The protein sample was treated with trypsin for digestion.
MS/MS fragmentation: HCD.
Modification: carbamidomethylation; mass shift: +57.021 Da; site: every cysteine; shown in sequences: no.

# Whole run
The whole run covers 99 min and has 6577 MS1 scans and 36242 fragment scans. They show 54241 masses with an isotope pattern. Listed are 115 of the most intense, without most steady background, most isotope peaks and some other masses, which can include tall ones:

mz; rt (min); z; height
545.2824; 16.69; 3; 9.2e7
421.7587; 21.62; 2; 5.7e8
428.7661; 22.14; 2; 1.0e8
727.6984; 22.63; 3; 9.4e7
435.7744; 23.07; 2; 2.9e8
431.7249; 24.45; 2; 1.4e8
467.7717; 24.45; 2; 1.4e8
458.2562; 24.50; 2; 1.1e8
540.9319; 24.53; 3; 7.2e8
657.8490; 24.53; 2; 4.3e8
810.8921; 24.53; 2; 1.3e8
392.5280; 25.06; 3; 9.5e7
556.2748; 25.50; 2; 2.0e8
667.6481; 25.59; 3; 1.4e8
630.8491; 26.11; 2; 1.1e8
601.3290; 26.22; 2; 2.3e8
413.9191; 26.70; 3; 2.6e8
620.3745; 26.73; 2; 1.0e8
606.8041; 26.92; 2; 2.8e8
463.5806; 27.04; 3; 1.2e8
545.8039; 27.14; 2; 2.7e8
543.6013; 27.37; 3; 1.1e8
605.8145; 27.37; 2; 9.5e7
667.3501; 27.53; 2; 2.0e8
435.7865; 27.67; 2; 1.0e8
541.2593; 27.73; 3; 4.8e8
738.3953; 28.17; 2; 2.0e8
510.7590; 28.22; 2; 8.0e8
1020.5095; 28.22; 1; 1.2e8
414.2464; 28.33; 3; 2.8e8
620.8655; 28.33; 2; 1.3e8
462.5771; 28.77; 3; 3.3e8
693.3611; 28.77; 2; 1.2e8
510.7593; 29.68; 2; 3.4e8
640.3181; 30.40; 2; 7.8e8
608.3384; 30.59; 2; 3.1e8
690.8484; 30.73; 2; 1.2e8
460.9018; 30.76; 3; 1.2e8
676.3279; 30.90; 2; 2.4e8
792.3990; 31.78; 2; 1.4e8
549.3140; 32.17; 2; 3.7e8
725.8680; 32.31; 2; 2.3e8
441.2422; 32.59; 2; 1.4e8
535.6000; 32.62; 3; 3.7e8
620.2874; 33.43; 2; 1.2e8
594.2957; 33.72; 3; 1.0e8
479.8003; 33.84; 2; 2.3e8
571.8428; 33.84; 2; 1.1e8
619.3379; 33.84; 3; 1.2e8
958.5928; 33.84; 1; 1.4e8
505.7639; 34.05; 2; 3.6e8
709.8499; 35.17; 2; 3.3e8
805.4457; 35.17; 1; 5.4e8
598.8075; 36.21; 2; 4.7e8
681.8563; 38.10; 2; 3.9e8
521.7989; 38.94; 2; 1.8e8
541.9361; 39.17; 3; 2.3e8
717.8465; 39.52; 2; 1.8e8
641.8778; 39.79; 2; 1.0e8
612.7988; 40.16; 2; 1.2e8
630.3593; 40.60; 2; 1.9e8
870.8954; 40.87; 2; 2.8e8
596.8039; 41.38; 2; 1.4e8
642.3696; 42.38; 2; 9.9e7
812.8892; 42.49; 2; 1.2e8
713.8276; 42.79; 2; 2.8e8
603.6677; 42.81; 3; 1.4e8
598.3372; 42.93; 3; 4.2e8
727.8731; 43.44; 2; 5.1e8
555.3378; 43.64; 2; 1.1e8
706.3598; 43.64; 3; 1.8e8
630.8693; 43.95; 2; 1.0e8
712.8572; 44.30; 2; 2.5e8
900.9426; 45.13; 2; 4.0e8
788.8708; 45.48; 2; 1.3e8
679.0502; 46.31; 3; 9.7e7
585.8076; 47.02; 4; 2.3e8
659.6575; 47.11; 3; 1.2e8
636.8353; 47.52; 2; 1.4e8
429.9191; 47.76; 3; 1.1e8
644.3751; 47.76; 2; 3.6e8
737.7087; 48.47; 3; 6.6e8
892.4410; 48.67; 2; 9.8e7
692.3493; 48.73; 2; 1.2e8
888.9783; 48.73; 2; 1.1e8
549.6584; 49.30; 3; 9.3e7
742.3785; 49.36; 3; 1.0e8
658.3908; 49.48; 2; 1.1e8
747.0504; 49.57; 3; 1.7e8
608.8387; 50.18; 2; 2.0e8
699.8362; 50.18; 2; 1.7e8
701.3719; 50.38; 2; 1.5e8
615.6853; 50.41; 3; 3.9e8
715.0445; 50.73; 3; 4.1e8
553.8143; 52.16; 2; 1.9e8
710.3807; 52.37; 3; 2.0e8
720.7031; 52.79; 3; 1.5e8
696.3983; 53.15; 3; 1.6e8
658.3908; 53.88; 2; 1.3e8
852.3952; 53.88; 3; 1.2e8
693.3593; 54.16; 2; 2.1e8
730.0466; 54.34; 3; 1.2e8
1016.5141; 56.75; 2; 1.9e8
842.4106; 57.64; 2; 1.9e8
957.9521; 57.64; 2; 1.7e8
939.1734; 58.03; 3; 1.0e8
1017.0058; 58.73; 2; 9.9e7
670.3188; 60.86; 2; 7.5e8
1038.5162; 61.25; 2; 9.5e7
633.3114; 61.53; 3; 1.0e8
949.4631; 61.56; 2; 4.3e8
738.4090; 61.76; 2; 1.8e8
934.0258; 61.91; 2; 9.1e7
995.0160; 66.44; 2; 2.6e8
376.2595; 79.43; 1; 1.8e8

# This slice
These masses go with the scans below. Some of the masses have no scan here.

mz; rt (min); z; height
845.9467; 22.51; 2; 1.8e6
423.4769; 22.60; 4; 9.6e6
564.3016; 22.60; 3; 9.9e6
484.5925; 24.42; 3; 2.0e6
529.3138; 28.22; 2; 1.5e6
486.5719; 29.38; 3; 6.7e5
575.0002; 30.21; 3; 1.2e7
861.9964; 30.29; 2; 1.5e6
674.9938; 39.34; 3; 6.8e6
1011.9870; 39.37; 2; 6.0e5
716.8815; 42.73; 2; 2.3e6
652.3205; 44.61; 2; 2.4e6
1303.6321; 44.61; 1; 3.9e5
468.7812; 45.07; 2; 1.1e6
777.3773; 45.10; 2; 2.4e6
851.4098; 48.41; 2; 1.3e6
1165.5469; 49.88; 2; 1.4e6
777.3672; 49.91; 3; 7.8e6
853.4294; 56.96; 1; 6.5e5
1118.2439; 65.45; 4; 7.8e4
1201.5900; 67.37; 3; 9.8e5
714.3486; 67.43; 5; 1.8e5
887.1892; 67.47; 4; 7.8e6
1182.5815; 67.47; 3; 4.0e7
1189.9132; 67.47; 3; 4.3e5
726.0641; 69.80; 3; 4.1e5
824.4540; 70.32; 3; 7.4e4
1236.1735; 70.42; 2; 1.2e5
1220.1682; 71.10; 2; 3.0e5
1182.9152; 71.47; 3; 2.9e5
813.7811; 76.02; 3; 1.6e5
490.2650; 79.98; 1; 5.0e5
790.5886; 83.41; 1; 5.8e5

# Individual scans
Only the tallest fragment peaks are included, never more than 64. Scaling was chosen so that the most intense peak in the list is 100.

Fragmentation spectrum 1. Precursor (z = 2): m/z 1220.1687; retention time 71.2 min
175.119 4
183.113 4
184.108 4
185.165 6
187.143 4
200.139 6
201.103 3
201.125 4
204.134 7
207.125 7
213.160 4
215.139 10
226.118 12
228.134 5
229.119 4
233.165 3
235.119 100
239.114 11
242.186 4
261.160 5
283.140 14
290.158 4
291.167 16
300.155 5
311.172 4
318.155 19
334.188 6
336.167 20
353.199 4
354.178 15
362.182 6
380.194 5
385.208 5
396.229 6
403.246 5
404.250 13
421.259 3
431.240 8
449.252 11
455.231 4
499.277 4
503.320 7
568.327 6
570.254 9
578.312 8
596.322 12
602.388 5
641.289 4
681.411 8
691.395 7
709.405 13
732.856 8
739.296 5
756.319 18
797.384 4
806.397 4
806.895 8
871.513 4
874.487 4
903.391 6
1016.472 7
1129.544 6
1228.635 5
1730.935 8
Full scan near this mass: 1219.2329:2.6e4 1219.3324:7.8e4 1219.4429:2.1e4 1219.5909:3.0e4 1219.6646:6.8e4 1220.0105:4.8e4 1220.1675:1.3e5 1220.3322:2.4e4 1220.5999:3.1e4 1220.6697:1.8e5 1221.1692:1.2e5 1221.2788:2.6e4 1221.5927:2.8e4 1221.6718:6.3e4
Annotation:
| m/z | ion |
|---|---|
| 235.119 | b2 |
| 336.167 | b3 |
| 318.155 | b3-H2O |
| 291.167 | y3 |
| 354.178 | internal PQQ |
| 404.250 | y4 |
| 709.405 | b6 |
| 596.322 | b5 |
| 226.118 | internal PQ |
| 239.114 | internal HT |
| 449.252 | b4 |
| 215.139 | internal TI |
| 570.254 | internal PQQTD |
| 1730.935 | y16 |
| 431.240 | b4-H2O |
| 806.895 | b14 2+ isotope |
| 578.312 | b5-H2O |
| 681.411 | a6 |
| 732.856 | b13 2+ |
| 691.395 | b6-H2O |
| 204.134 | y2 |
| 503.320 | y5 |
| 207.125 | a2 |
| 568.327 | a5 |
| 185.165 | internal LV-CO |
| 261.160 | internal IF |
| 602.388 | y6 |
| 641.289 | internal PQQTDA |
| 806.397 | b14 2+ |
| 797.384 | b14-H2O 2+ |
| 213.160 | internal LV |
| 187.143 | internal TI-CO |
| 183.113 | internal LS-H2O |
| 201.125 | internal LS |
| 233.165 | internal IF-CO |
| 421.259 | a4 |
Possible peptides:
#1 PHTIFLPQQTDADFILVVLSGK 99%

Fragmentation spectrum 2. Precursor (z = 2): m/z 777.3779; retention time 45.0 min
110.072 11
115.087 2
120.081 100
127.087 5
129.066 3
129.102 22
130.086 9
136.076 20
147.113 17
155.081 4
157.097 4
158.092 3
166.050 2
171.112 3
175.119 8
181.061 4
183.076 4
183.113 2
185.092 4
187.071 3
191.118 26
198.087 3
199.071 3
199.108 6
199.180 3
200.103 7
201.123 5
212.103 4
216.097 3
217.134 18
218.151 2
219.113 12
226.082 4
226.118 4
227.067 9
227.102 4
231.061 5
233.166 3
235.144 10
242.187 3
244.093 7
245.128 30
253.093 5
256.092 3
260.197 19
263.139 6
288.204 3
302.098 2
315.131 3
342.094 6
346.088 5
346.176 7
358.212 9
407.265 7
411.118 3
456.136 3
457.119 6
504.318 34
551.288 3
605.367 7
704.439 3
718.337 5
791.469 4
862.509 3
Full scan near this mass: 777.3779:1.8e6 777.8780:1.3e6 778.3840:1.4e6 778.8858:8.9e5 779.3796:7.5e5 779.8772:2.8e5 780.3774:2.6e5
Annotation:
| m/z | ion |
|---|---|
| 120.081 | imm. F |
| 504.318 | y4 |
| 245.128 | internal PF |
| 191.118 | a2 |
| 129.102 | y1-H2O |
| 260.197 | y2 |
| 217.134 | internal PF-CO |
| 147.113 | y1 |
| 219.113 | b2 |
| 130.086 | y1-NH3 |
| 358.212 | internal PFL |
| 407.265 | y3 |
| 346.176 | internal TPF |
| 605.367 | y5 |
| 200.103 | internal AQ |
| 244.093 | internal QD |
| 199.108 | internal TP |
| 201.123 | internal VT |
| 346.088 | internal DDD |
| 231.061 | internal DD |
| 791.469 | y7 |
| 171.112 | internal TP-CO |
| 242.187 | y2-H2O |
| 862.509 | y8 |
| 704.439 | y6 |
| 216.097 | internal QD-CO |
| 315.131 | internal AQD |
| 187.071 | internal DA |
| 183.113 | internal VT-H2O |
| 302.098 | internal DDA |
Possible peptides:
#1 FAQDDDASVTPFLK 99%

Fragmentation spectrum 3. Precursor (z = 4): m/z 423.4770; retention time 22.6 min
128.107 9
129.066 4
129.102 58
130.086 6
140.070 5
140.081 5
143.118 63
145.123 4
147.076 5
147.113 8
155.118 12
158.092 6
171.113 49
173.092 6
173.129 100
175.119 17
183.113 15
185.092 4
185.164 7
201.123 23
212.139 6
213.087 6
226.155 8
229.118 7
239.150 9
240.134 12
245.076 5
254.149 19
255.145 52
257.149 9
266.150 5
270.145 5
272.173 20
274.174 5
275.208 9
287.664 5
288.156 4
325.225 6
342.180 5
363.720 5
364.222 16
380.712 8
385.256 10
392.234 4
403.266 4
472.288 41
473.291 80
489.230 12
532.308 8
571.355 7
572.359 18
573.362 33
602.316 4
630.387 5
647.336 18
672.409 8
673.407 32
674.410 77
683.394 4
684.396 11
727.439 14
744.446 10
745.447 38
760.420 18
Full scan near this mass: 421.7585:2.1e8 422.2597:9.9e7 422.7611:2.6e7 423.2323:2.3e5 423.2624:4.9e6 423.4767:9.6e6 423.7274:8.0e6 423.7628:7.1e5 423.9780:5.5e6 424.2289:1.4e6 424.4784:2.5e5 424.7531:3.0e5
Annotation:
| m/z | ion |
|---|---|
| 129.102 | y1-H2O |
| 647.336 | y5 |
| 760.420 | y6 |
| 489.230 | b5 |
| 385.256 | y3-H2O |
| 275.208 | y2 |
| 380.712 | y6 2+ |
| 147.113 | y1 |
| 532.308 | y4 |
| 130.086 | y1-NH3 |
| 342.180 | b4-H2O |
| 147.076 | a2 |
| 403.266 | y3 |
| 602.316 | b6 |
Possible peptides:
#1 SSKGELETVLDEQKK 90%

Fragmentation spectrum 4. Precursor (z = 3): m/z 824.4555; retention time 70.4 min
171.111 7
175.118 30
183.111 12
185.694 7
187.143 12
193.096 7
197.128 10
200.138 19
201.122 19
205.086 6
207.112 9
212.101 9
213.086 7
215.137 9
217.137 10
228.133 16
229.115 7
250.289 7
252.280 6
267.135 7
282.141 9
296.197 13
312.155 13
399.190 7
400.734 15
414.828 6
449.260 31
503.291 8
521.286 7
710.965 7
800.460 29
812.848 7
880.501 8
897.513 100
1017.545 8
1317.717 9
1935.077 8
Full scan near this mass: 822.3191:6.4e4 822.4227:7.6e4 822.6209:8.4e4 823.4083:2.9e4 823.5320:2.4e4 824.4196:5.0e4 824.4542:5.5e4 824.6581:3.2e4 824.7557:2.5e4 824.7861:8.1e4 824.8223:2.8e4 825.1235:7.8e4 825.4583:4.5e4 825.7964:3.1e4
Annotation:
| m/z | ion |
|---|---|
| 897.513 | y8 |
| 449.260 | y8 2+ |
| 175.118 | y1 |
| 800.460 | y7 |
| 200.138 | internal LN-CO |
| 201.122 | internal TV |
| 228.133 | internal LN |
| 400.734 | y7 2+ |
| 296.197 | b3-H2O |
| 183.111 | internal TV-H2O |
| 187.143 | a2 |
| 197.128 | b2-H2O |
| 215.137 | b2 |
| 282.141 | internal PPS |
| 1317.717 | y12 |
| 503.291 | y4 |
Possible peptides:
#1 LTVLNIADNSISGYLPPSLTNLR 90%

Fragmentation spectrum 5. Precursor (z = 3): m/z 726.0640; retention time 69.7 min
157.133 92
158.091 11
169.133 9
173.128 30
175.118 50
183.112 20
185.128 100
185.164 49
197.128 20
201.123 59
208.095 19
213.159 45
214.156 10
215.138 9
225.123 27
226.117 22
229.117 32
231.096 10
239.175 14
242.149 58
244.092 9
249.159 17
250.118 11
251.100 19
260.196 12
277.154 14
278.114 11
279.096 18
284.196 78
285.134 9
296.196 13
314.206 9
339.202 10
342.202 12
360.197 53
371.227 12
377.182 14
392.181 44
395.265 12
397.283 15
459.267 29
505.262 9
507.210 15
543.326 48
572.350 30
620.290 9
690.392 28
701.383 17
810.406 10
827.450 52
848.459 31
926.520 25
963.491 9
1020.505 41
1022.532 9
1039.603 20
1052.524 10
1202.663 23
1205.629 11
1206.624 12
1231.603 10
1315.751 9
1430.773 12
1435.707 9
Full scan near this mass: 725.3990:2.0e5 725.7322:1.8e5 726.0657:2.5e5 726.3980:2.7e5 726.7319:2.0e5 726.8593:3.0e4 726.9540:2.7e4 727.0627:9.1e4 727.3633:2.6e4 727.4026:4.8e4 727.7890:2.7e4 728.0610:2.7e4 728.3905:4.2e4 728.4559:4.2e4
Annotation:
| m/z | ion |
|---|---|
| 242.149 | b2 |
| 827.450 | y7 |
| 175.118 | y1 |
| 543.326 | y5 |
| 392.181 | internal LDY |
| 690.392 | y6 |
| 225.123 | b2-NH3 |
| 926.520 | y8 |
| 1202.663 | y10 |
| 1039.603 | y9 |
| 507.210 | internal DYLD |
| 1430.773 | y12 |
| 342.202 | internal LDL |
| 158.091 | y1-NH3 |
| 214.156 | a2 |
| 1315.751 | y11 |
| 505.262 | internal LDYL |
Possible peptides:
#1 LQLDYLDLYLVHFPVATR 99%

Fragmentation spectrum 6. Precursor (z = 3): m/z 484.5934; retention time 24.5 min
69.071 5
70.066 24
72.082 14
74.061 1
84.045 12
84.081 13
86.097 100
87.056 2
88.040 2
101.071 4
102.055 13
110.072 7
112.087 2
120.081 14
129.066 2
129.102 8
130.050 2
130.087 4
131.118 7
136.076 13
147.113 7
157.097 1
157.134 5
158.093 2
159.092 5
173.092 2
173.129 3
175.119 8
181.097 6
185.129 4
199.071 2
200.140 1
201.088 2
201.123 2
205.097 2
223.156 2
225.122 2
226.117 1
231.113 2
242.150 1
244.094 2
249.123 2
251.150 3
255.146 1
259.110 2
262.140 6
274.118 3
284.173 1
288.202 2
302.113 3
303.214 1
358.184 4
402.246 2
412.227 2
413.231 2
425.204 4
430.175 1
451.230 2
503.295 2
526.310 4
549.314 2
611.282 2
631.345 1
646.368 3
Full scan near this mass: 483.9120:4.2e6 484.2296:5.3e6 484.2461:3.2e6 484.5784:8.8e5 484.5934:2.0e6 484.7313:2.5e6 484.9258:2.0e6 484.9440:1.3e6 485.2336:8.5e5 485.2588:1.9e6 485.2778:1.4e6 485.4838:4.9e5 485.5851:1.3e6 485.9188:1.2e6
Annotation:
| m/z | ion |
|---|---|
| 86.097 | imm. L/I |
| 102.055 | imm. E |
| 84.045 | imm. E-H2O |
| 175.119 | y1 |
| 110.072 | imm. H |
| 101.071 | imm. Q |
| 251.150 | b2 |
| 451.230 | b4 |
| 158.093 | y1-NH3 |
| 402.246 | y3 |
| 503.295 | y4 |
| 87.056 | imm. N |
| 223.156 | a2 |
| 112.087 | imm. R-NH3 |
| 288.202 | y2 |
| 226.117 | b4 2+ |
| 74.061 | imm. T |
| 631.345 | y5 |
Possible peptides:
#1 HLEALEGAQTNLR 55%

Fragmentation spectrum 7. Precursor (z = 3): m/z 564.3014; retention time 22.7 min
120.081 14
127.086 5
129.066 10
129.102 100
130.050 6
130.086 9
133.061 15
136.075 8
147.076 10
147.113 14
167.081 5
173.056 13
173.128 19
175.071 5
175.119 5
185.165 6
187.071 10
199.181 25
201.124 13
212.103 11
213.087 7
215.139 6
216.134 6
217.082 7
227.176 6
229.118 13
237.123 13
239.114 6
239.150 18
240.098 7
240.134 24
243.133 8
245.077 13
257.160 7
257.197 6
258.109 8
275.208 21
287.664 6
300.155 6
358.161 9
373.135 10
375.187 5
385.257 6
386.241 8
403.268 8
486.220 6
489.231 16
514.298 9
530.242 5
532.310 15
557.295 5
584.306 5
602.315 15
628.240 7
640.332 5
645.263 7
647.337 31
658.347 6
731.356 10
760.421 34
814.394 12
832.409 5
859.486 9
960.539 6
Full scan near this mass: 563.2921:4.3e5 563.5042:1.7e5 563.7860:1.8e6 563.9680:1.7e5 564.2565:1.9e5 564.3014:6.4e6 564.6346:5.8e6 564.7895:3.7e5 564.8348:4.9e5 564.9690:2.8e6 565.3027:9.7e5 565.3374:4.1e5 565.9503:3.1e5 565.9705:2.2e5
The same neutral mass as scan 3, in a different charge state and at about the same time. Shared peaks include scan 3's b5, b6, y1, y2, y3, y4, y5 and y6.
Annotation:
| m/z | ion |
|---|---|
| 129.102 | y1-H2O |
| 760.421 | y6 |
| 647.337 | y5 |
| 275.208 | y2 |
| 489.231 | b5 |
| 532.310 | y4 |
| 602.315 | b6 |
| 147.113 | y1 |
| 814.394 | b8-H2O |
| 147.076 | a2 |
| 731.356 | b7 |
| 373.135 | internal DEQ |
| 859.486 | y7 |
| 514.298 | y4-H2O |
| 130.086 | y1-NH3 |
| 358.161 | internal LDE |
| 403.268 | y3 |
| 386.241 | y3-NH3 |
| 257.197 | y2-H2O |
| 385.257 | y3-H2O |
| 486.220 | internal LDEQ |
| 300.155 | internal GEL |
| 960.539 | y8 |
| 832.409 | b8 |
| 584.306 | b6-H2O |
| 175.071 | b2 |
Possible peptides:
#1 SSKGELETVLDEQKK 99%

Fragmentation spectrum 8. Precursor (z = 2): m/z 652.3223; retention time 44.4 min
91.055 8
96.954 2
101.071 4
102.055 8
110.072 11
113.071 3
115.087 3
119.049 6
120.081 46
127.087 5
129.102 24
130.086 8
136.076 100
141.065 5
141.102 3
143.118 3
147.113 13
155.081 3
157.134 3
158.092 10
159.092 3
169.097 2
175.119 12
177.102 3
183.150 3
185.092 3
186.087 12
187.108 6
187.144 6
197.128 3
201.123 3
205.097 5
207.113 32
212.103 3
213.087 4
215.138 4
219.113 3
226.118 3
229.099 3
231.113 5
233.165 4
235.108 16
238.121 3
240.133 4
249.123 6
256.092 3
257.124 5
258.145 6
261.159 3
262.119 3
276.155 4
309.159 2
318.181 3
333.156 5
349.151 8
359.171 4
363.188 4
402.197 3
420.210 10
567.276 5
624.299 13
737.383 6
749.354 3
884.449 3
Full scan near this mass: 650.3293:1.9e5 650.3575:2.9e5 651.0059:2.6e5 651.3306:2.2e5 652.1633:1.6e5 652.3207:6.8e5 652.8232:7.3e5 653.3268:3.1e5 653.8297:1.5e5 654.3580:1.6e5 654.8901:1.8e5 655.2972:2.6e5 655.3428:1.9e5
Annotation:
| m/z | ion |
|---|---|
| 136.076 | imm. Y |
| 120.081 | imm. F |
| 207.113 | a2 |
| 129.102 | y1-H2O |
| 235.108 | b2 |
| 147.113 | y1 |
| 624.299 | y6 |
| 186.087 | internal AN |
| 158.092 | internal AN-CO |
| 420.210 | y4 |
| 102.055 | imm. E |
| 130.086 | y1-NH3 |
| 349.151 | b3 |
| 258.145 | y2-H2O |
| 737.383 | y7 |
| 333.156 | internal NAF |
| 567.276 | y5 |
| 257.124 | internal ANA |
| 205.097 | internal GF |
| 363.188 | y3 |
| 276.155 | y2 |
| 233.165 | internal FL-CO |
| 177.102 | internal GF-CO |
| 884.449 | y8 |
| 261.159 | internal FL |
| 219.113 | internal AF |
| 402.197 | y4-H2O |
| 318.181 | internal FLG |
| 262.119 | internal GFG |
Possible peptides:
#1 YANAFLGFGSEK 99%

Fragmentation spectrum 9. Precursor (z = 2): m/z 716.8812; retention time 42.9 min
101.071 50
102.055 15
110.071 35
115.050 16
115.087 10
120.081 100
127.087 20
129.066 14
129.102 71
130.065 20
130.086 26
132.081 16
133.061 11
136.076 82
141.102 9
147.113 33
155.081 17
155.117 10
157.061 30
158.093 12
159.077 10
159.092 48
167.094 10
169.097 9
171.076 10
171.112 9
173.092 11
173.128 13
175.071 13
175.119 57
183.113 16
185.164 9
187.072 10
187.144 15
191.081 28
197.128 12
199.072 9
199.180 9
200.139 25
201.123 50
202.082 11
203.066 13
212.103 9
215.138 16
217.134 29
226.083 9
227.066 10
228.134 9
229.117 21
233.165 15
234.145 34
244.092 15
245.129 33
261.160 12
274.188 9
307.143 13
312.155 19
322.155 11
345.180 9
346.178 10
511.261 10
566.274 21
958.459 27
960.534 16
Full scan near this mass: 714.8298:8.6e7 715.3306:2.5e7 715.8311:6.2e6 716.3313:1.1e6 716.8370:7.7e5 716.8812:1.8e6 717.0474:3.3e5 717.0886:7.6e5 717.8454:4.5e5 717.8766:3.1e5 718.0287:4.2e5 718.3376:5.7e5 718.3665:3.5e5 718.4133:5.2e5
Annotation:
| m/z | ion |
|---|---|
| 175.119 | y1 |
| 115.050 | b2 |
| 960.534 | y8 |
| 158.093 | y1-NH3 |
| 202.082 | b3 |
Possible peptides:
#1 GGSTAVTAILINCR 90%

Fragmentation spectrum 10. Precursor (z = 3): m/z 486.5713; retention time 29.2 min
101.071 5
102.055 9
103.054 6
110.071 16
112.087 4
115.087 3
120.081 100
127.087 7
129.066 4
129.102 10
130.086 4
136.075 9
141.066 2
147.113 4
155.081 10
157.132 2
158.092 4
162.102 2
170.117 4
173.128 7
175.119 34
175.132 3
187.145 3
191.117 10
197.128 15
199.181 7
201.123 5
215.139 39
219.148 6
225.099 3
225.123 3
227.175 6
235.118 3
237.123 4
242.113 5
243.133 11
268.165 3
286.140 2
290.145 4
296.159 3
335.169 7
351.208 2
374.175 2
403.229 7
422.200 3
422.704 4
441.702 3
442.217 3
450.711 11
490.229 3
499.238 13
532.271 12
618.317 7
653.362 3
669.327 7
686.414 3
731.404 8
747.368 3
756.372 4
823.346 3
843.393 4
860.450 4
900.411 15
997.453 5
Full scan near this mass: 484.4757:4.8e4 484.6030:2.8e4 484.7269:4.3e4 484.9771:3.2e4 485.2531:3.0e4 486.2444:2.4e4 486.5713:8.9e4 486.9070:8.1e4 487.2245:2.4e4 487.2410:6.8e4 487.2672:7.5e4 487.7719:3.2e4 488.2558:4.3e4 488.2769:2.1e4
Annotation:
| m/z | ion |
|---|---|
| 120.081 | imm. F |
| 215.139 | a2 |
| 175.119 | y1 |
| 110.071 | imm. H |
| 900.411 | y8 |
| 499.238 | y9 2+ |
| 532.271 | y4 |
| 450.711 | y8 2+ |
| 243.133 | b2 |
| 155.081 | internal PG |
| 102.055 | a1 |
| 403.229 | y3 |
| 335.169 | y5 2+ |
| 127.087 | internal PG-CO |
| 669.327 | y5 |
| 242.113 | internal PGS |
| 112.087 | imm. R-NH3 |
| 843.393 | y7 |
| 290.145 | y2 |
| 158.092 | y1-NH3 |
| 490.229 | y9-H2O 2+ |
| 441.702 | y8-H2O 2+ |
| 296.159 | b3-H2O |
| 422.200 | y7 2+ |
| 225.123 | b2-H2O |
| 225.099 | internal SH |
Possible peptides:
#1 ELAFPGSSHEIDR 99%

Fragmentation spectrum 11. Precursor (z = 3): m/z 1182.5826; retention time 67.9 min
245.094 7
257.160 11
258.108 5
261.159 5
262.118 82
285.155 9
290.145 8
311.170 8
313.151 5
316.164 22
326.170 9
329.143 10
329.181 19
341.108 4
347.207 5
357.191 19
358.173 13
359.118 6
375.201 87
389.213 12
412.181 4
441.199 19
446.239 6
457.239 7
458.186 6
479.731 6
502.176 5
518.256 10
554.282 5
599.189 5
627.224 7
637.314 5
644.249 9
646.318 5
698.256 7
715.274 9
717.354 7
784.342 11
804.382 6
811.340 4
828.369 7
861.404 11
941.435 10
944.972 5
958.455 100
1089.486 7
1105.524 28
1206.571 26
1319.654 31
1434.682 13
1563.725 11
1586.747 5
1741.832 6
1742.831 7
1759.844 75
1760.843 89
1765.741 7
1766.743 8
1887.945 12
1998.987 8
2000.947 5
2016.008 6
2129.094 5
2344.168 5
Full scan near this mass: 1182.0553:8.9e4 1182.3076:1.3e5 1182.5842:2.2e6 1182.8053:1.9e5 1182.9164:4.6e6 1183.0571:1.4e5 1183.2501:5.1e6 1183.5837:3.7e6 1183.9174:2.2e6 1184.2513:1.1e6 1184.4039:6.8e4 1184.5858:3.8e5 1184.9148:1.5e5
Annotation:
| m/z | ion |
|---|---|
| 958.455 | y9 |
| 1760.843 | y16 isotope |
| 375.201 | b3 |
| 262.118 | b2 |
| 1759.844 | y16 |
| 1319.654 | y12 |
| 1105.524 | y10 |
| 1206.571 | y11 |
| 441.199 | internal PVED |
| 329.181 | internal ISQ |
| 357.191 | b3-H2O |
| 358.173 | b3-NH3 |
| 1434.682 | y13 |
| 389.213 | y3 |
| 1887.945 | y17 |
| 861.404 | y8 |
| 1563.725 | y14 |
| 257.160 | internal QK |
| 518.256 | y4 |
| 329.143 | internal DNV |
| 941.435 | y9-NH3 |
| 326.170 | internal PVE |
| 1998.987 | y18-NH3 |
| 290.145 | y2 |
| 311.170 | internal ISQ-H2O |
| 717.354 | y6 |
| 245.094 | b2-NH3 |
| 1742.831 | y16-NH3 |
| 457.239 | internal SQIQ |
| 1089.486 | b10 |
| 458.186 | internal EDNV |
| 479.731 | y9 2+ |
| 446.239 | b4 |
| 804.382 | y7 |
| 1741.832 | y16-H2O |
| 2016.008 | y18 |
| 359.118 | internal EDN |
| 2344.168 | y21 |
| 258.108 | internal QE |
| 347.207 | a3 |
| 554.282 | internal PVEDL |
| 261.159 | internal FL |
| 313.151 | internal PGSA |
| 646.318 | y5 |
| 2129.094 | y19 |
| 341.108 | internal EDN-H2O |
Possible peptides:
#1 NFLAGEEDNVISQIQKPVEDLTFPGSAQEVDR 99%

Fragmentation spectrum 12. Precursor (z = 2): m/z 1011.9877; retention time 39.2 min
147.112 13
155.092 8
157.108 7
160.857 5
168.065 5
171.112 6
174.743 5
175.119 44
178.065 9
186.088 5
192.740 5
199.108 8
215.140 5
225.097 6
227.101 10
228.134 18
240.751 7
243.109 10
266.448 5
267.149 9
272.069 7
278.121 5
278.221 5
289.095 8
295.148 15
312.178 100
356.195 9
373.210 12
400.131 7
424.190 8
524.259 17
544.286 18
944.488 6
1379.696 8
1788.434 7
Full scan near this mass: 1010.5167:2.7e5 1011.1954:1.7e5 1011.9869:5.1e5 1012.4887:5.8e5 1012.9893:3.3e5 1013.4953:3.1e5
Annotation:
| m/z | ion |
|---|---|
| 312.178 | y2 |
| 175.119 | y1 |
| 228.134 | b2 |
| 524.259 | y4 |
| 295.148 | y2-NH3 |
| 243.109 | internal NQ |
| 227.101 | internal EP |
| 356.195 | b3 |
| 199.108 | internal EP-CO |
| 289.095 | internal QC |
| 1379.696 | y12 |
| 157.108 | y1-H2O |
| 186.088 | internal NA |
Possible peptides:
#1 LNQCQLDSINALEPDHR 90%

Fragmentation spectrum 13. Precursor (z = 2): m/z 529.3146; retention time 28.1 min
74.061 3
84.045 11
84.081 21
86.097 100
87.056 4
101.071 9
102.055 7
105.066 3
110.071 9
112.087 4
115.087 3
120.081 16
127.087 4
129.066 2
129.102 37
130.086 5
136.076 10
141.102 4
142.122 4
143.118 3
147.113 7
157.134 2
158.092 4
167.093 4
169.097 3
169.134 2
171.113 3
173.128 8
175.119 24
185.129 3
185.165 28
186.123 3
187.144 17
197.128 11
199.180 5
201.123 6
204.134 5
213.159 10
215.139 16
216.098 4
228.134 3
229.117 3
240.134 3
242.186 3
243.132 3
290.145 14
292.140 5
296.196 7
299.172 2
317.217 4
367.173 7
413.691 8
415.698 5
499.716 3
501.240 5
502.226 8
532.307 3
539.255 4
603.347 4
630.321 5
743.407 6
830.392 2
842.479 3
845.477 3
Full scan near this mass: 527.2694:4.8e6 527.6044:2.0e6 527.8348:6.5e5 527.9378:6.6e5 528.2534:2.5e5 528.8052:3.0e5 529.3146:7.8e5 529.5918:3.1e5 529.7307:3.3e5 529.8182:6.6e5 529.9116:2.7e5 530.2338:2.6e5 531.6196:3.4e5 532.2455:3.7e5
Annotation:
| m/z | ion |
|---|---|
| 86.097 | imm. L/I |
| 129.102 | y1-H2O |
| 185.165 | a2 |
| 84.081 | imm. K-NH3 |
| 84.045 | imm. E-H2O |
| 213.159 | b2 |
| 101.071 | imm. Q |
| 102.055 | imm. E |
| 147.113 | y1 |
| 130.086 | y1-NH3 |
| 204.134 | y2 |
| 317.217 | y3 |
| 603.347 | y6 |
| 532.307 | y5 |
| 845.477 | y8 |
| 186.123 | y2-H2O |
| 299.172 | internal QLG |
Possible peptides:
#1 IVEIASQLGK 99%

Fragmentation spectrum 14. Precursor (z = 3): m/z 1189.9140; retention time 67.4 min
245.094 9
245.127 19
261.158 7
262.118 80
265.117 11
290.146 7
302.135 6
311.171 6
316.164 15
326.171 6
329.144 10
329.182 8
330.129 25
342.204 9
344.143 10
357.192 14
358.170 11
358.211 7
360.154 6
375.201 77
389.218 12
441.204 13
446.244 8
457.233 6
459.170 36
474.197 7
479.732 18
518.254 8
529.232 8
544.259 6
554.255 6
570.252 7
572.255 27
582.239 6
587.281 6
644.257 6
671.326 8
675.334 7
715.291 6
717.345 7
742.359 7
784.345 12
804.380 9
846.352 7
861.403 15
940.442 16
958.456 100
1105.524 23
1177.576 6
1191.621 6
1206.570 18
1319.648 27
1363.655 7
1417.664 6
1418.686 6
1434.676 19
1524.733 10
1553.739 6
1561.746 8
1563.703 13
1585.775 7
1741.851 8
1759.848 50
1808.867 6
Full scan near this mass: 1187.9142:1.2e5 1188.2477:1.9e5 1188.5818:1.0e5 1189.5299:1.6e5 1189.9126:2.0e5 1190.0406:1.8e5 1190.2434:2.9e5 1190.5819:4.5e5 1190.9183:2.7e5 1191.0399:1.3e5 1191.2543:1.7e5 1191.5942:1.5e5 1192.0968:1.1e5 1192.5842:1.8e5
Against scan 11, the neutral mass is about 21.99 Da heavier. Recurring here: scan 11's y9, y9 2+, y10, y11, y12, y13, y14 and y16.
Annotation:
| m/z | ion |
|---|---|
| 958.456 | y9 |
| 262.118 | b2 |
| 375.201 | b3 |
| 1759.848 | y16 |
| 1319.648 | y12 |
| 1105.524 | y10 |
| 245.127 | internal FP |
| 1434.676 | y13 |
| 1206.570 | y11 |
| 479.732 | y9 2+ |
| 940.442 | y9-H2O |
| 861.403 | y8 |
| 357.192 | b3-H2O |
| 1563.703 | y14 |
| 389.218 | y3 |
| 358.170 | b3-NH3 |
| 344.143 | internal VED |
| 329.144 | internal DNV |
| 1524.733 | y27-NH3 2+ |
| 804.380 | y7 |
| 245.094 | b2-NH3 |
| 329.182 | internal ISQ |
| 518.254 | y4 |
| 446.244 | b4 |
| 1561.746 | y28 2+ |
| 1741.851 | y16-H2O |
| 290.146 | y2 |
| 570.252 | internal PGSAQE |
| 717.345 | y6 |
| 261.158 | internal FL |
| 1808.867 | b16 |
| 326.171 | internal PVE |
| 1417.664 | y13-NH3 |
| 311.171 | internal ISQ-H2O |
| 544.259 | y10-H2O 2+ |
Possible peptides:
#1 NFLAGEEDNVISQIQKPVEDLTFPGSAQEVDR with a sodium ion in place of a proton (+21.982 Da) (unlocalised) 90%

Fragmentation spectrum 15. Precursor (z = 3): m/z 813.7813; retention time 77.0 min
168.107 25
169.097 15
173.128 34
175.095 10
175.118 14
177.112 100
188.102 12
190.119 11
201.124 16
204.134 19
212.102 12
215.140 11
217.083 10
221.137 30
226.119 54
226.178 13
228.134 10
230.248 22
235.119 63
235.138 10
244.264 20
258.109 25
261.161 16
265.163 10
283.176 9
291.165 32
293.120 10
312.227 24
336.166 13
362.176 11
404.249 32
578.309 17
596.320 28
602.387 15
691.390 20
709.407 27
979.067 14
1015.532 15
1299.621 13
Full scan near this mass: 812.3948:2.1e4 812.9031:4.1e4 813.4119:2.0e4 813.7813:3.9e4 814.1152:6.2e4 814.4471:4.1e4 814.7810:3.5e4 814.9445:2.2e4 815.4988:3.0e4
The same neutral mass as scan 1, at another charge, but 6 min later. Shared peaks include scan 1's b2, b3, b5, b6, y2, y3, y4 and y6.
Annotation:
| m/z | ion |
|---|---|
| 235.119 | b2 |
| 404.249 | y4 |
| 291.165 | y3 |
| 596.320 | b5 |
| 709.407 | b6 |
| 312.227 | internal LVV |
| 691.390 | b6-H2O |
| 204.134 | y2 |
| 578.309 | b5-H2O |
| 602.387 | y6 |
| 336.166 | b3 |
Possible peptides:
#1 PHTIFLPQQTDADFILVVLSGK 90%

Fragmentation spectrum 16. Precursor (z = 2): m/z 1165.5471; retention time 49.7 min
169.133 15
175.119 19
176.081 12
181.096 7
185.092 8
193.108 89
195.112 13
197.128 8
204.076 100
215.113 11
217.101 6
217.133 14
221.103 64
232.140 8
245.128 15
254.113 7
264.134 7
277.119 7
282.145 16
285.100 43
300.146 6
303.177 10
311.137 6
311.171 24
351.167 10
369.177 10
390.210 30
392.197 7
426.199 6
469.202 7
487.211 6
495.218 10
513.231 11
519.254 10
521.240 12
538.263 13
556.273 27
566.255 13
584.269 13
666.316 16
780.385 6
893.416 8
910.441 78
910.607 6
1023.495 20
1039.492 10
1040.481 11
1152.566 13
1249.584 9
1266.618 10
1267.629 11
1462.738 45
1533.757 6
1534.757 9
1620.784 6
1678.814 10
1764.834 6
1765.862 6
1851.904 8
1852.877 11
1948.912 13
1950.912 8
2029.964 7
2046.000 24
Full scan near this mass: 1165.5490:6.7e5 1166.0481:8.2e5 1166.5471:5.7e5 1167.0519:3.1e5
Annotation:
| m/z | ion |
|---|---|
| 910.441 | y8 |
| 221.103 | b2-CH4SO |
| 1462.738 | y13 |
| 285.100 | b2 |
| 390.210 | y4 |
| 311.171 | internal PVN |
| 2046.000 | y20 |
| 1023.495 | y20 2+ |
| 175.119 | y1 |
| 282.145 | internal PPS |
| 666.316 | y6 |
| 1152.566 | y10 |
| 1948.912 | y19 |
| 521.240 | internal EPFF |
| 513.231 | internal PPSSGS |
| 1267.629 | y11 isotope |
| 215.113 | y2-NH3 |
| 1266.618 | y11 |
| 519.254 | y5 |
| 303.177 | y3 |
| 369.177 | internal PPSS |
| 1039.492 | y9 |
| 1534.757 | y14 isotope |
| 1249.584 | y11-NH3 |
| 232.140 | y2 |
| 893.416 | y8-NH3 |
| 1851.904 | y18 |
| 264.134 | internal PPS-H2O |
| 392.197 | internal PFF |
| 1533.757 | y14 |
| 1764.834 | y17 |
| 1620.784 | y15 |
| 426.199 | internal PPSSG |
| 487.211 | internal PSSGSA |
Possible peptides:
#1 HM[Oxidation]PPSSGSAPVNLEPFFESAGR 98%

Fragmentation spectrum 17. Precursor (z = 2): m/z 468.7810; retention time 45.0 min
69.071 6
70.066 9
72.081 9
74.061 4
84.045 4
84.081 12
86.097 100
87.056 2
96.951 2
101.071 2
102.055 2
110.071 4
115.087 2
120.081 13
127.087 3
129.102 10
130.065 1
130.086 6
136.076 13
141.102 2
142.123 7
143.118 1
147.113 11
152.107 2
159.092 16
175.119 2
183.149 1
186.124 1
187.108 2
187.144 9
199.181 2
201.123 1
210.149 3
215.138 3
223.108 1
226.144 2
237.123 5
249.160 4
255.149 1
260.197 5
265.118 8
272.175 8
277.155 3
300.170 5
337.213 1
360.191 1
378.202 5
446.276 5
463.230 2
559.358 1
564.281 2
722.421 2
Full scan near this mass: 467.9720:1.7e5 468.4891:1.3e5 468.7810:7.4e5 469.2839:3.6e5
Annotation:
| m/z | ion |
|---|---|
| 86.097 | imm. L/I |
| 159.092 | imm. W |
| 136.076 | imm. Y |
| 84.081 | imm. K-NH3 |
| 147.113 | y1 |
| 129.102 | y1-H2O |
| 187.144 | a2 |
| 272.175 | internal IW-CO |
| 265.118 | internal TY |
| 130.086 | y1-NH3 |
| 237.123 | internal TY-CO |
| 260.197 | y2 |
| 446.276 | y3 |
| 300.170 | internal IW |
| 378.202 | b3 |
| 249.160 | internal YI-CO |
| 74.061 | imm. T |
| 277.155 | internal YI |
| 215.138 | b2 |
| 463.230 | internal YIW |
| 564.281 | internal TYIW |
| 722.421 | y5 |
| 559.358 | y4 |
| 360.191 | b3-H2O |
Possible peptides:
#1 ITYIWIK 98%

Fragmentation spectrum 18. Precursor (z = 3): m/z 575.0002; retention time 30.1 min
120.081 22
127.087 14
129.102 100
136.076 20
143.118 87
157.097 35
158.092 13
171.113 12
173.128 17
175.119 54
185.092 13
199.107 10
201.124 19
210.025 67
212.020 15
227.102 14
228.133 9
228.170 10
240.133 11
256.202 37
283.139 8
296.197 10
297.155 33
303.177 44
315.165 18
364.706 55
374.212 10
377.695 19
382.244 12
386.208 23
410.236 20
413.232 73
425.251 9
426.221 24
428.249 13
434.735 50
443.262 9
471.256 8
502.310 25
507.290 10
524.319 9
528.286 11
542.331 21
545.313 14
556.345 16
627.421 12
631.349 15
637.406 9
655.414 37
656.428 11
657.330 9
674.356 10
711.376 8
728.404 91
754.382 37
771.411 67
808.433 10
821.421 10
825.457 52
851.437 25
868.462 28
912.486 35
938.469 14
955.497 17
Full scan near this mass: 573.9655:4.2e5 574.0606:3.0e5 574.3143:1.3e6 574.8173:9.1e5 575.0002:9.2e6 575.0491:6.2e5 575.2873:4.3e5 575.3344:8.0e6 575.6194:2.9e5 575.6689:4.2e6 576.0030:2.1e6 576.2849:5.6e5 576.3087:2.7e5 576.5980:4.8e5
Annotation:
| m/z | ion |
|---|---|
| 771.411 | y6 |
| 175.119 | y1 |
| 434.735 | y7 2+ |
| 754.382 | y6-NH3 |
| 655.414 | b7 |
| 868.462 | y7 |
| 851.437 | y7-NH3 |
| 426.221 | y7-NH3 2+ |
| 386.208 | y6 2+ |
| 542.331 | b6 |
| 377.695 | y6-NH3 2+ |
| 315.165 | internal GGLS |
| 955.497 | y8 |
| 545.313 | y4 |
| 938.469 | y8-NH3 |
| 158.092 | y1-NH3 |
| 627.421 | a7 |
| 528.286 | y4-NH3 |
| 374.212 | y3 |
| 674.356 | y5 |
| 228.170 | b2 |
| 228.133 | internal GGL |
| 524.319 | b6-H2O |
| 657.330 | y5-NH3 |
| 637.406 | b7-H2O |
Possible peptides:
#1 VKGGLSIISPPEK[Carbamyl]QAR 90%

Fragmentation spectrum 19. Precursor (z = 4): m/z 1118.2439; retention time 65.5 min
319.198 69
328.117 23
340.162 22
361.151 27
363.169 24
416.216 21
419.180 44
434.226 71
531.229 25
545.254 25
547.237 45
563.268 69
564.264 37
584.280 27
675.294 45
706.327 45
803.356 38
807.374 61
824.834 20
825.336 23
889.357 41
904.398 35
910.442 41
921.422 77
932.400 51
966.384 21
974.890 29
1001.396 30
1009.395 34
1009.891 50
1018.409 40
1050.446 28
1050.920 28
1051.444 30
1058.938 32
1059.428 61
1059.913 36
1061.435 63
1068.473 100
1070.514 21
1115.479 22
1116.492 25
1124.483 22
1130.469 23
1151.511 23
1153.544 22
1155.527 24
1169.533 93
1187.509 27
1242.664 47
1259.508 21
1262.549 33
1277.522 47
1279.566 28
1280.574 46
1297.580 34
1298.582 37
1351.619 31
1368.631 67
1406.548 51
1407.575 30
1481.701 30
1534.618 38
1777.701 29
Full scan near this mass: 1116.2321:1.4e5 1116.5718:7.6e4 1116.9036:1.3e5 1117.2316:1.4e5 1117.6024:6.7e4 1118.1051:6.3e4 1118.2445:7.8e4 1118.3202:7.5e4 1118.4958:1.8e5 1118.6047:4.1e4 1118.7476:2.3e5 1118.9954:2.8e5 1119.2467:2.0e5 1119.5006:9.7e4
Annotation:
| m/z | ion |
|---|---|
| 1169.533 | y10 |
| 921.422 | y8 |
| 434.226 | y4 |
| 319.198 | y3 |
| 563.268 | y5 |
| 1368.631 | y12 |
| 1061.435 | b9 |
| 1059.428 | b19-NH3 2+ |
| 807.374 | y7 |
| 932.400 | b8 |
| 1406.548 | b12 |
| 1009.891 | b18-NH3 2+ |
| 1277.522 | b11 |
| 1280.574 | y11-NH3 |
| 547.237 | b5 |
| 706.327 | y6 |
| 675.294 | b6 |
| 419.180 | b4 |
| 889.357 | b15 2+ |
| 1018.409 | b18 2+ |
| 1534.618 | b13 |
| 803.356 | b7 |
| 1298.582 | y11 isotope |
| 904.398 | y8-NH3 |
| 1297.580 | y11 |
| 1009.395 | b18-H2O 2+ |
| 1058.938 | b19-H2O 2+ |
| 1481.701 | y13 |
| 1777.701 | b15 |
| 974.890 | b17 2+ |
| 1187.509 | b22-H2O 2+ |
| 531.229 | b9 2+ |
| 545.254 | y5-H2O |
| 363.169 | internal TFN |
| 1130.469 | b10-H2O |
| 825.336 | b14 2+ isotope |
| 1124.483 | b20 2+ |
| 1115.479 | b20-H2O 2+ |
| 1259.508 | b11-H2O |
| 416.216 | y4-H2O |
| 966.384 | b17-NH3 2+ |
| 824.834 | b14 2+ |
Possible peptides:
#1 SGHHQQQEESEEQNEGNSVLSGFSSEFLAQTFNTE[Methyl]EDTAK 85%

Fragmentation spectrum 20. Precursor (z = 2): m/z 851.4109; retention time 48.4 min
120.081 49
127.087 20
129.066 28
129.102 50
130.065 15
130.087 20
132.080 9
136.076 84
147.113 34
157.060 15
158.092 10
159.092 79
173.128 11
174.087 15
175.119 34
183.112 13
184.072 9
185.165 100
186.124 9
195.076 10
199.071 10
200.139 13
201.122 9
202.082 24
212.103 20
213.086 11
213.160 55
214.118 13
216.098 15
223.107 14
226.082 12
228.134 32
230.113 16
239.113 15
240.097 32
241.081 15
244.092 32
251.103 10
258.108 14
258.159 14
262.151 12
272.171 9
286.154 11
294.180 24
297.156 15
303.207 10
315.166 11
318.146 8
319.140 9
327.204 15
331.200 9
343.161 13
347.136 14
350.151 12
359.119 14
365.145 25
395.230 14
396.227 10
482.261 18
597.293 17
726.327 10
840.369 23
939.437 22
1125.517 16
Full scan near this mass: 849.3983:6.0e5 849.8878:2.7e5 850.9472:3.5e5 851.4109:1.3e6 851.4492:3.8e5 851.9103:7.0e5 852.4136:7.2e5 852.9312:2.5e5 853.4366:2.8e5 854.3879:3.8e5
Annotation:
| m/z | ion |
|---|---|
| 185.165 | a2 |
| 136.076 | imm. Y |
| 159.092 | imm. W |
| 213.160 | b2 |
| 129.102 | y1-H2O |
| 120.081 | imm. F |
| 147.113 | y1 |
| 244.092 | internal NE |
| 228.134 | internal LN |
| 365.145 | internal NSY |
| 294.180 | y2 |
| 202.082 | internal NS |
| 840.369 | y7 |
| 939.437 | y8 |
| 130.087 | y1-NH3 |
| 482.261 | y4 |
| 597.293 | y5 |
| 1125.517 | y9 |
| 297.156 | internal LNS-H2O |
| 216.098 | internal NE-CO |
| 174.087 | internal NS-CO |
| 327.204 | b3 |
| 258.159 | internal WV-CO |
| 359.119 | internal NED |
| 223.107 | internal SY-CO |
| 347.136 | internal NSY-H2O |
| 395.230 | y3 |
| 200.139 | internal LN-CO |
| 343.161 | internal VNE |
| 214.118 | internal VN |
| 350.151 | internal YW |
| 226.082 | internal NE-H2O |
| 315.166 | internal LNS |
| 286.154 | internal WV |
| 396.227 | b4-H2O |
| 251.103 | internal SY |
| 726.327 | y6 |
| 186.124 | internal VN-CO |
| 184.072 | internal NS-H2O |
Possible peptides:
#1 VLNSYWVNEDSTFK 99%

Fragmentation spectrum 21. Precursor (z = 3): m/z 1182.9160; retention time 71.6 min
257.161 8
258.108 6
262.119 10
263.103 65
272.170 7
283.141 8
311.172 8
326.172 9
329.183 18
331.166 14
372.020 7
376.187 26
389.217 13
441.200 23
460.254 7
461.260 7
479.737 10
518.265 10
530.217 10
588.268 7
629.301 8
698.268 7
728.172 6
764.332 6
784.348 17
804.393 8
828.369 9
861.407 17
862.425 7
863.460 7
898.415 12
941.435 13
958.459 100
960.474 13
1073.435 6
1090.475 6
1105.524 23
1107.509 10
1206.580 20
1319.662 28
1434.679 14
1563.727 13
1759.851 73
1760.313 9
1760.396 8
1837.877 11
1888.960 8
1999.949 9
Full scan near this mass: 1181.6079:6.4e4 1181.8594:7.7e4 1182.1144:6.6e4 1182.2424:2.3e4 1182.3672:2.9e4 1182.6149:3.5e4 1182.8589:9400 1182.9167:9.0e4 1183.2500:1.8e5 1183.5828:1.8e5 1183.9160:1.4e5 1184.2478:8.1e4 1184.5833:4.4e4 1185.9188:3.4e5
Against scan 11, this peptide measures about 1.00 Da heavier. The peaks in common include scan 11's y9, y9 2+, y10, y11, y12, y13, y14 and y16. Shifted by that mass: that scan's b10 to 1090.475.
Annotation:
| m/z | ion |
|---|---|
| 958.459 | y9 |
| 1759.851 | y16 |
| 263.103 | b2 |
| 1319.662 | y12 |
| 376.187 | b3 |
| 1105.524 | y10 |
| 441.200 | internal PVED |
| 1206.580 | y11 |
| 329.183 | internal ISQ |
| 861.407 | y8 |
| 1434.679 | y13 |
| 389.217 | y3 |
| 1563.727 | y14 |
| 941.435 | y9-NH3 |
| 479.737 | y9 2+ |
| 518.265 | y4 |
| 326.172 | internal PVE |
| 257.161 | internal QK |
| 804.393 | y7 |
| 311.172 | internal ISQ-H2O |
| 629.301 | y5-NH3 |
| 258.108 | internal QE |
| 1090.475 | b10 |
| 1073.435 | b10-NH3 |
Possible peptides:
#1 N[Deamidated]FLAGEEDNVISQIQKPVEDLTFPGSAQEVDR 85%

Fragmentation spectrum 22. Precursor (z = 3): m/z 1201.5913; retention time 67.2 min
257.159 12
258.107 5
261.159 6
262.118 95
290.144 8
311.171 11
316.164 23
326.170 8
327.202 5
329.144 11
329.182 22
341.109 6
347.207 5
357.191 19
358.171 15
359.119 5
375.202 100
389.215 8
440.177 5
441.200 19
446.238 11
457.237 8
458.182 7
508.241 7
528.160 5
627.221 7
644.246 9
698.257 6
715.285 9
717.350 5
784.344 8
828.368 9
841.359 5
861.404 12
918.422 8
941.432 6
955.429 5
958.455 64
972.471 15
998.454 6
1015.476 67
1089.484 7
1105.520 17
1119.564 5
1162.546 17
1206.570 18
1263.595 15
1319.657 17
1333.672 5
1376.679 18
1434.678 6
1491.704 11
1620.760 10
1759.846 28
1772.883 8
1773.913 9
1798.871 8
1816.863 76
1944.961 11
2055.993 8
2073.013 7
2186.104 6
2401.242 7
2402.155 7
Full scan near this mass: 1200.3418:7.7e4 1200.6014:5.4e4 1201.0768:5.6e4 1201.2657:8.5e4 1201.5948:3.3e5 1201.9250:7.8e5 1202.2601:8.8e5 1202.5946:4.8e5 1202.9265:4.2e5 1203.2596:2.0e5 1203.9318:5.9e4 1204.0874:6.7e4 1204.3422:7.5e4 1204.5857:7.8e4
Annotation: -
Possible peptides: not identified

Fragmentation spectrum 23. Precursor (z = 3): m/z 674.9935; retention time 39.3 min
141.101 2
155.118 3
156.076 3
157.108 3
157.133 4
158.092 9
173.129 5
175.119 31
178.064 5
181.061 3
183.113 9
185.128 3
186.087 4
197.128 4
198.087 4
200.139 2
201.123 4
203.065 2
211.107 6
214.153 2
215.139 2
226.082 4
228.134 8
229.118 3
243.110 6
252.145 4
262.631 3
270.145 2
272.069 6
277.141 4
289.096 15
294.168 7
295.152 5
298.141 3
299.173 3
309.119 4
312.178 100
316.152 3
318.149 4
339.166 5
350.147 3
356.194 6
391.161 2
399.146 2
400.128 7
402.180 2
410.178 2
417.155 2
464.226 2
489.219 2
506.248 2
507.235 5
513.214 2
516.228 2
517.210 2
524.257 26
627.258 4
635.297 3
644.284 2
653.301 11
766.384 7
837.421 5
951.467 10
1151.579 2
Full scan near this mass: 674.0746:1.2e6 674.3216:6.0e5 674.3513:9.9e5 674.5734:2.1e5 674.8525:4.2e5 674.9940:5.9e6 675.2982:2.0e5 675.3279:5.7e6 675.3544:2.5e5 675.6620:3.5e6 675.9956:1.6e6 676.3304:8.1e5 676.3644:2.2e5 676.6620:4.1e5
The same neutral mass as scan 12, in a different charge state and at about the same time. Recurring here: scan 12's b2, b3, y1, y2 and y4.
Annotation:
| m/z | ion |
|---|---|
| 312.178 | y2 |
| 175.119 | y1 |
| 524.257 | y4 |
| 289.096 | internal QC |
| 653.301 | y5 |
| 951.467 | y8 |
| 183.113 | internal SI-H2O |
| 158.092 | y1-NH3 |
| 228.134 | b2 |
| 766.384 | y6 |
| 294.168 | y2-H2O |
| 211.107 | b2-NH3 |
| 243.110 | internal NQ |
| 356.194 | b3 |
| 837.421 | y7 |
| 339.166 | b3-NH3 |
| 507.235 | y4-NH3 |
| 173.129 | internal SI-CO |
| 295.152 | y2-NH3 |
| 627.258 | b5-NH3 |
| 201.123 | internal SI |
| 186.087 | internal NA |
| 157.133 | internal AL-CO |
| 318.149 | y5-H2O 2+ |
| 229.118 | internal LD |
| 262.631 | y4 2+ |
| 157.108 | y1-H2O |
| 298.141 | internal LDS-H2O |
| 316.152 | internal LDS |
| 185.128 | internal AL |
| 350.147 | internal PDH |
| 299.173 | internal INA |
| 203.065 | internal DS |
| 200.139 | a2 |
| 410.178 | y3-NH3 |
| 402.180 | internal CQL |
| 644.284 | b5 |
| 417.155 | internal QCQ |
| 517.210 | internal CQLD |
| 516.228 | b4 |
| 1151.579 | y10 |
| 506.248 | y4-H2O |
Possible peptides:
#1 LNQCQLDSINALEPDHR 99%

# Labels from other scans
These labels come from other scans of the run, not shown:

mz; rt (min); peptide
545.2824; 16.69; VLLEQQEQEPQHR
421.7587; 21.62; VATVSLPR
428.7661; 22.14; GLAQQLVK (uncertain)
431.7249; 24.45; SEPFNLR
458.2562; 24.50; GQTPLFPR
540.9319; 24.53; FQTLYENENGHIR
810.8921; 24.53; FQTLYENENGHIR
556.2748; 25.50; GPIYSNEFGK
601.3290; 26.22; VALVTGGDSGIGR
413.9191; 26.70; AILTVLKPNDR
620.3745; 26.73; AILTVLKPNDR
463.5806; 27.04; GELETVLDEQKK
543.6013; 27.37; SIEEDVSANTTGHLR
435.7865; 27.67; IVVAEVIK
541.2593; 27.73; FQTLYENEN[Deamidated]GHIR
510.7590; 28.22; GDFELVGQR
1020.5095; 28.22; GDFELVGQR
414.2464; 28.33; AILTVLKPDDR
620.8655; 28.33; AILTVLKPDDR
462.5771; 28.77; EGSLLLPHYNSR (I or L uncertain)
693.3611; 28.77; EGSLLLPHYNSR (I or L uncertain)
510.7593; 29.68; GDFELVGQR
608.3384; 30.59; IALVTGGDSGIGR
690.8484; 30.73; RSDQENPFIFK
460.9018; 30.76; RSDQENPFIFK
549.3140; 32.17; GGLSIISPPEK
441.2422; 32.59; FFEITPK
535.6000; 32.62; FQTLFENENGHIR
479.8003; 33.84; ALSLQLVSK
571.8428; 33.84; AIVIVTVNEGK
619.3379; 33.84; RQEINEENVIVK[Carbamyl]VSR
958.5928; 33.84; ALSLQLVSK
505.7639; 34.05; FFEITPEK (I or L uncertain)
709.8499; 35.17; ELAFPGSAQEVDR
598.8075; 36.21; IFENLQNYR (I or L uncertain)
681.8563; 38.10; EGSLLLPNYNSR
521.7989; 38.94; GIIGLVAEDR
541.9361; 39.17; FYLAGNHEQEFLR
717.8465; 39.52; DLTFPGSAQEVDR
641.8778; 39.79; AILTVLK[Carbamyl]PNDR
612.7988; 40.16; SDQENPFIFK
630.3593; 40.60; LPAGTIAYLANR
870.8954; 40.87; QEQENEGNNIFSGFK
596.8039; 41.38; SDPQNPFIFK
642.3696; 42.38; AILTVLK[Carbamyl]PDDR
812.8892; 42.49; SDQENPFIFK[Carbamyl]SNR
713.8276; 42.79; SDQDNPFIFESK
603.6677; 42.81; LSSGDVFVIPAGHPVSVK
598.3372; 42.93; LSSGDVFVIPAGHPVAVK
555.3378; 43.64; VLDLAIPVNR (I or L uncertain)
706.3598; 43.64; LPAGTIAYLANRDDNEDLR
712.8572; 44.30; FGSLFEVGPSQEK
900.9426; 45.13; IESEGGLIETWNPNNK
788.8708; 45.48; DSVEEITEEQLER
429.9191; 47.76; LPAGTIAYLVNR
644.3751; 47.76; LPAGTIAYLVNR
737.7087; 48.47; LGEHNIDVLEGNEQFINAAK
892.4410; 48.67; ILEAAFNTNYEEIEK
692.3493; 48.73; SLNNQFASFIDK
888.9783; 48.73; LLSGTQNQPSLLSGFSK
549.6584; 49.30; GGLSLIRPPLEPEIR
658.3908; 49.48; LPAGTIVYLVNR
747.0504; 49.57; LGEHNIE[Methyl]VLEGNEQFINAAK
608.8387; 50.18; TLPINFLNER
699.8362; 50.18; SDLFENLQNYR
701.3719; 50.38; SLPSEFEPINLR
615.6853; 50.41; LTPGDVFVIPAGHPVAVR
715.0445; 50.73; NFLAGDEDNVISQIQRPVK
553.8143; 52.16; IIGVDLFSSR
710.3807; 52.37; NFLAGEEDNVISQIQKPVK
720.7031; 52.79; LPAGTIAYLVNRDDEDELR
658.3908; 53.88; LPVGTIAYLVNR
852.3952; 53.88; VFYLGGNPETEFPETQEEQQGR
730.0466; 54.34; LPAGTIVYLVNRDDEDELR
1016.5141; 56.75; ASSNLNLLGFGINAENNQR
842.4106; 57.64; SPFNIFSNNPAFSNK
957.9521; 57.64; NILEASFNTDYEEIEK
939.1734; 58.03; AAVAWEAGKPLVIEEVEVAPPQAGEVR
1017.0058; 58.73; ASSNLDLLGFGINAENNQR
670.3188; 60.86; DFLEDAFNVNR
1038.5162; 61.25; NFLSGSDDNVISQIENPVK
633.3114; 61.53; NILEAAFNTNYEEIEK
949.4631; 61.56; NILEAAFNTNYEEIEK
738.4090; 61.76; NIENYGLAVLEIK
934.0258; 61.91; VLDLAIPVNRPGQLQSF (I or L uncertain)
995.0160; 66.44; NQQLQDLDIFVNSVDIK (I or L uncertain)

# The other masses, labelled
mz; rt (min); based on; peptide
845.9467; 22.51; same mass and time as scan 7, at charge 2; SSKGELETVLDEQKK
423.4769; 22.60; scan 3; SSKGELETVLDEQKK
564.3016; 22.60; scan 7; SSKGELETVLDEQKK
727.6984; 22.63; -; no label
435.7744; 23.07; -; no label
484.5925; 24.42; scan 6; HLEALEGAQTNLR (uncertain)
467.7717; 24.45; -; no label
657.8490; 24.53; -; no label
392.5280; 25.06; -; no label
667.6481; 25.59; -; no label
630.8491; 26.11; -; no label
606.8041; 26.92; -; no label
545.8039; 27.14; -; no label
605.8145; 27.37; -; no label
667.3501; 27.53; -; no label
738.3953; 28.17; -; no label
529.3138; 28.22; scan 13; IVEIASQLGK
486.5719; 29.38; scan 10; ELAFPGSSHEIDR
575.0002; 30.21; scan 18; VKGGLSIISPPEK[Carbamyl]QAR
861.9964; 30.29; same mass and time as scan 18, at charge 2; VKGGLSIISPPEK[Carbamyl]QAR
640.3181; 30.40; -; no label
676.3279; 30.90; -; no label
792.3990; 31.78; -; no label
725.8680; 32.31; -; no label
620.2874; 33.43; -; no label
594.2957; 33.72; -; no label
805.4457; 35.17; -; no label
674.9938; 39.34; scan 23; LNQCQLDSINALEPDHR
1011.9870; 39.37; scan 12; LNQCQLDSINALEPDHR
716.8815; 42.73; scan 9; GGSTAVTAILINCR
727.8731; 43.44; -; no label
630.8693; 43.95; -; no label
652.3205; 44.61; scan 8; YANAFLGFGSEK
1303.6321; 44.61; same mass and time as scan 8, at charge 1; YANAFLGFGSEK
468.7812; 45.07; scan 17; ITYIWIK
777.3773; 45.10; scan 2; FAQDDDASVTPFLK
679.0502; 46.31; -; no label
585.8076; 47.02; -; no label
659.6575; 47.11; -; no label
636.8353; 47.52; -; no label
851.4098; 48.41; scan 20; VLNSYWVNEDSTFK
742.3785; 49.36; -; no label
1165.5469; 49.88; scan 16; HM[Oxidation]PPSSGSAPVNLEPFFESAGR
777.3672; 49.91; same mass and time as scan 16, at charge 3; HM[Oxidation]PPSSGSAPVNLEPFFESAGR
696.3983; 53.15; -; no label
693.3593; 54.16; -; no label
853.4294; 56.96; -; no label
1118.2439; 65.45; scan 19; SGHHQQQEESEEQNEGNSVLSGFSSEFLAQTFNTE[Methyl]EDTAK
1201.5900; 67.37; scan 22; no label
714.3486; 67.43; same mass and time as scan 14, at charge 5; NFLAGEEDNVISQIQKPVEDLTFPGSAQEVDR + a sodium ion in place of a proton (+21.982 Da) (site open)
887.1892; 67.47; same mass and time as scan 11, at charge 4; NFLAGEEDNVISQIQKPVEDLTFPGSAQEVDR
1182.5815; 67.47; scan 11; NFLAGEEDNVISQIQKPVEDLTFPGSAQEVDR
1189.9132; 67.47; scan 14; NFLAGEEDNVISQIQKPVEDLTFPGSAQEVDR + a sodium ion in place of a proton (+21.982 Da) (site open)
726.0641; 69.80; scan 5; LQLDYLDLYLVHFPVATR
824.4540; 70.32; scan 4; LTVLNIADNSISGYLPPSLTNLR
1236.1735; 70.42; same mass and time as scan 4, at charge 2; LTVLNIADNSISGYLPPSLTNLR
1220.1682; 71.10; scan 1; PHTIFLPQQTDADFILVVLSGK
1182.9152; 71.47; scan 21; N[Deamidated]FLAGEEDNVISQIQKPVEDLTFPGSAQEVDR
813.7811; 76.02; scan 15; PHTIFLPQQTDADFILVVLSGK
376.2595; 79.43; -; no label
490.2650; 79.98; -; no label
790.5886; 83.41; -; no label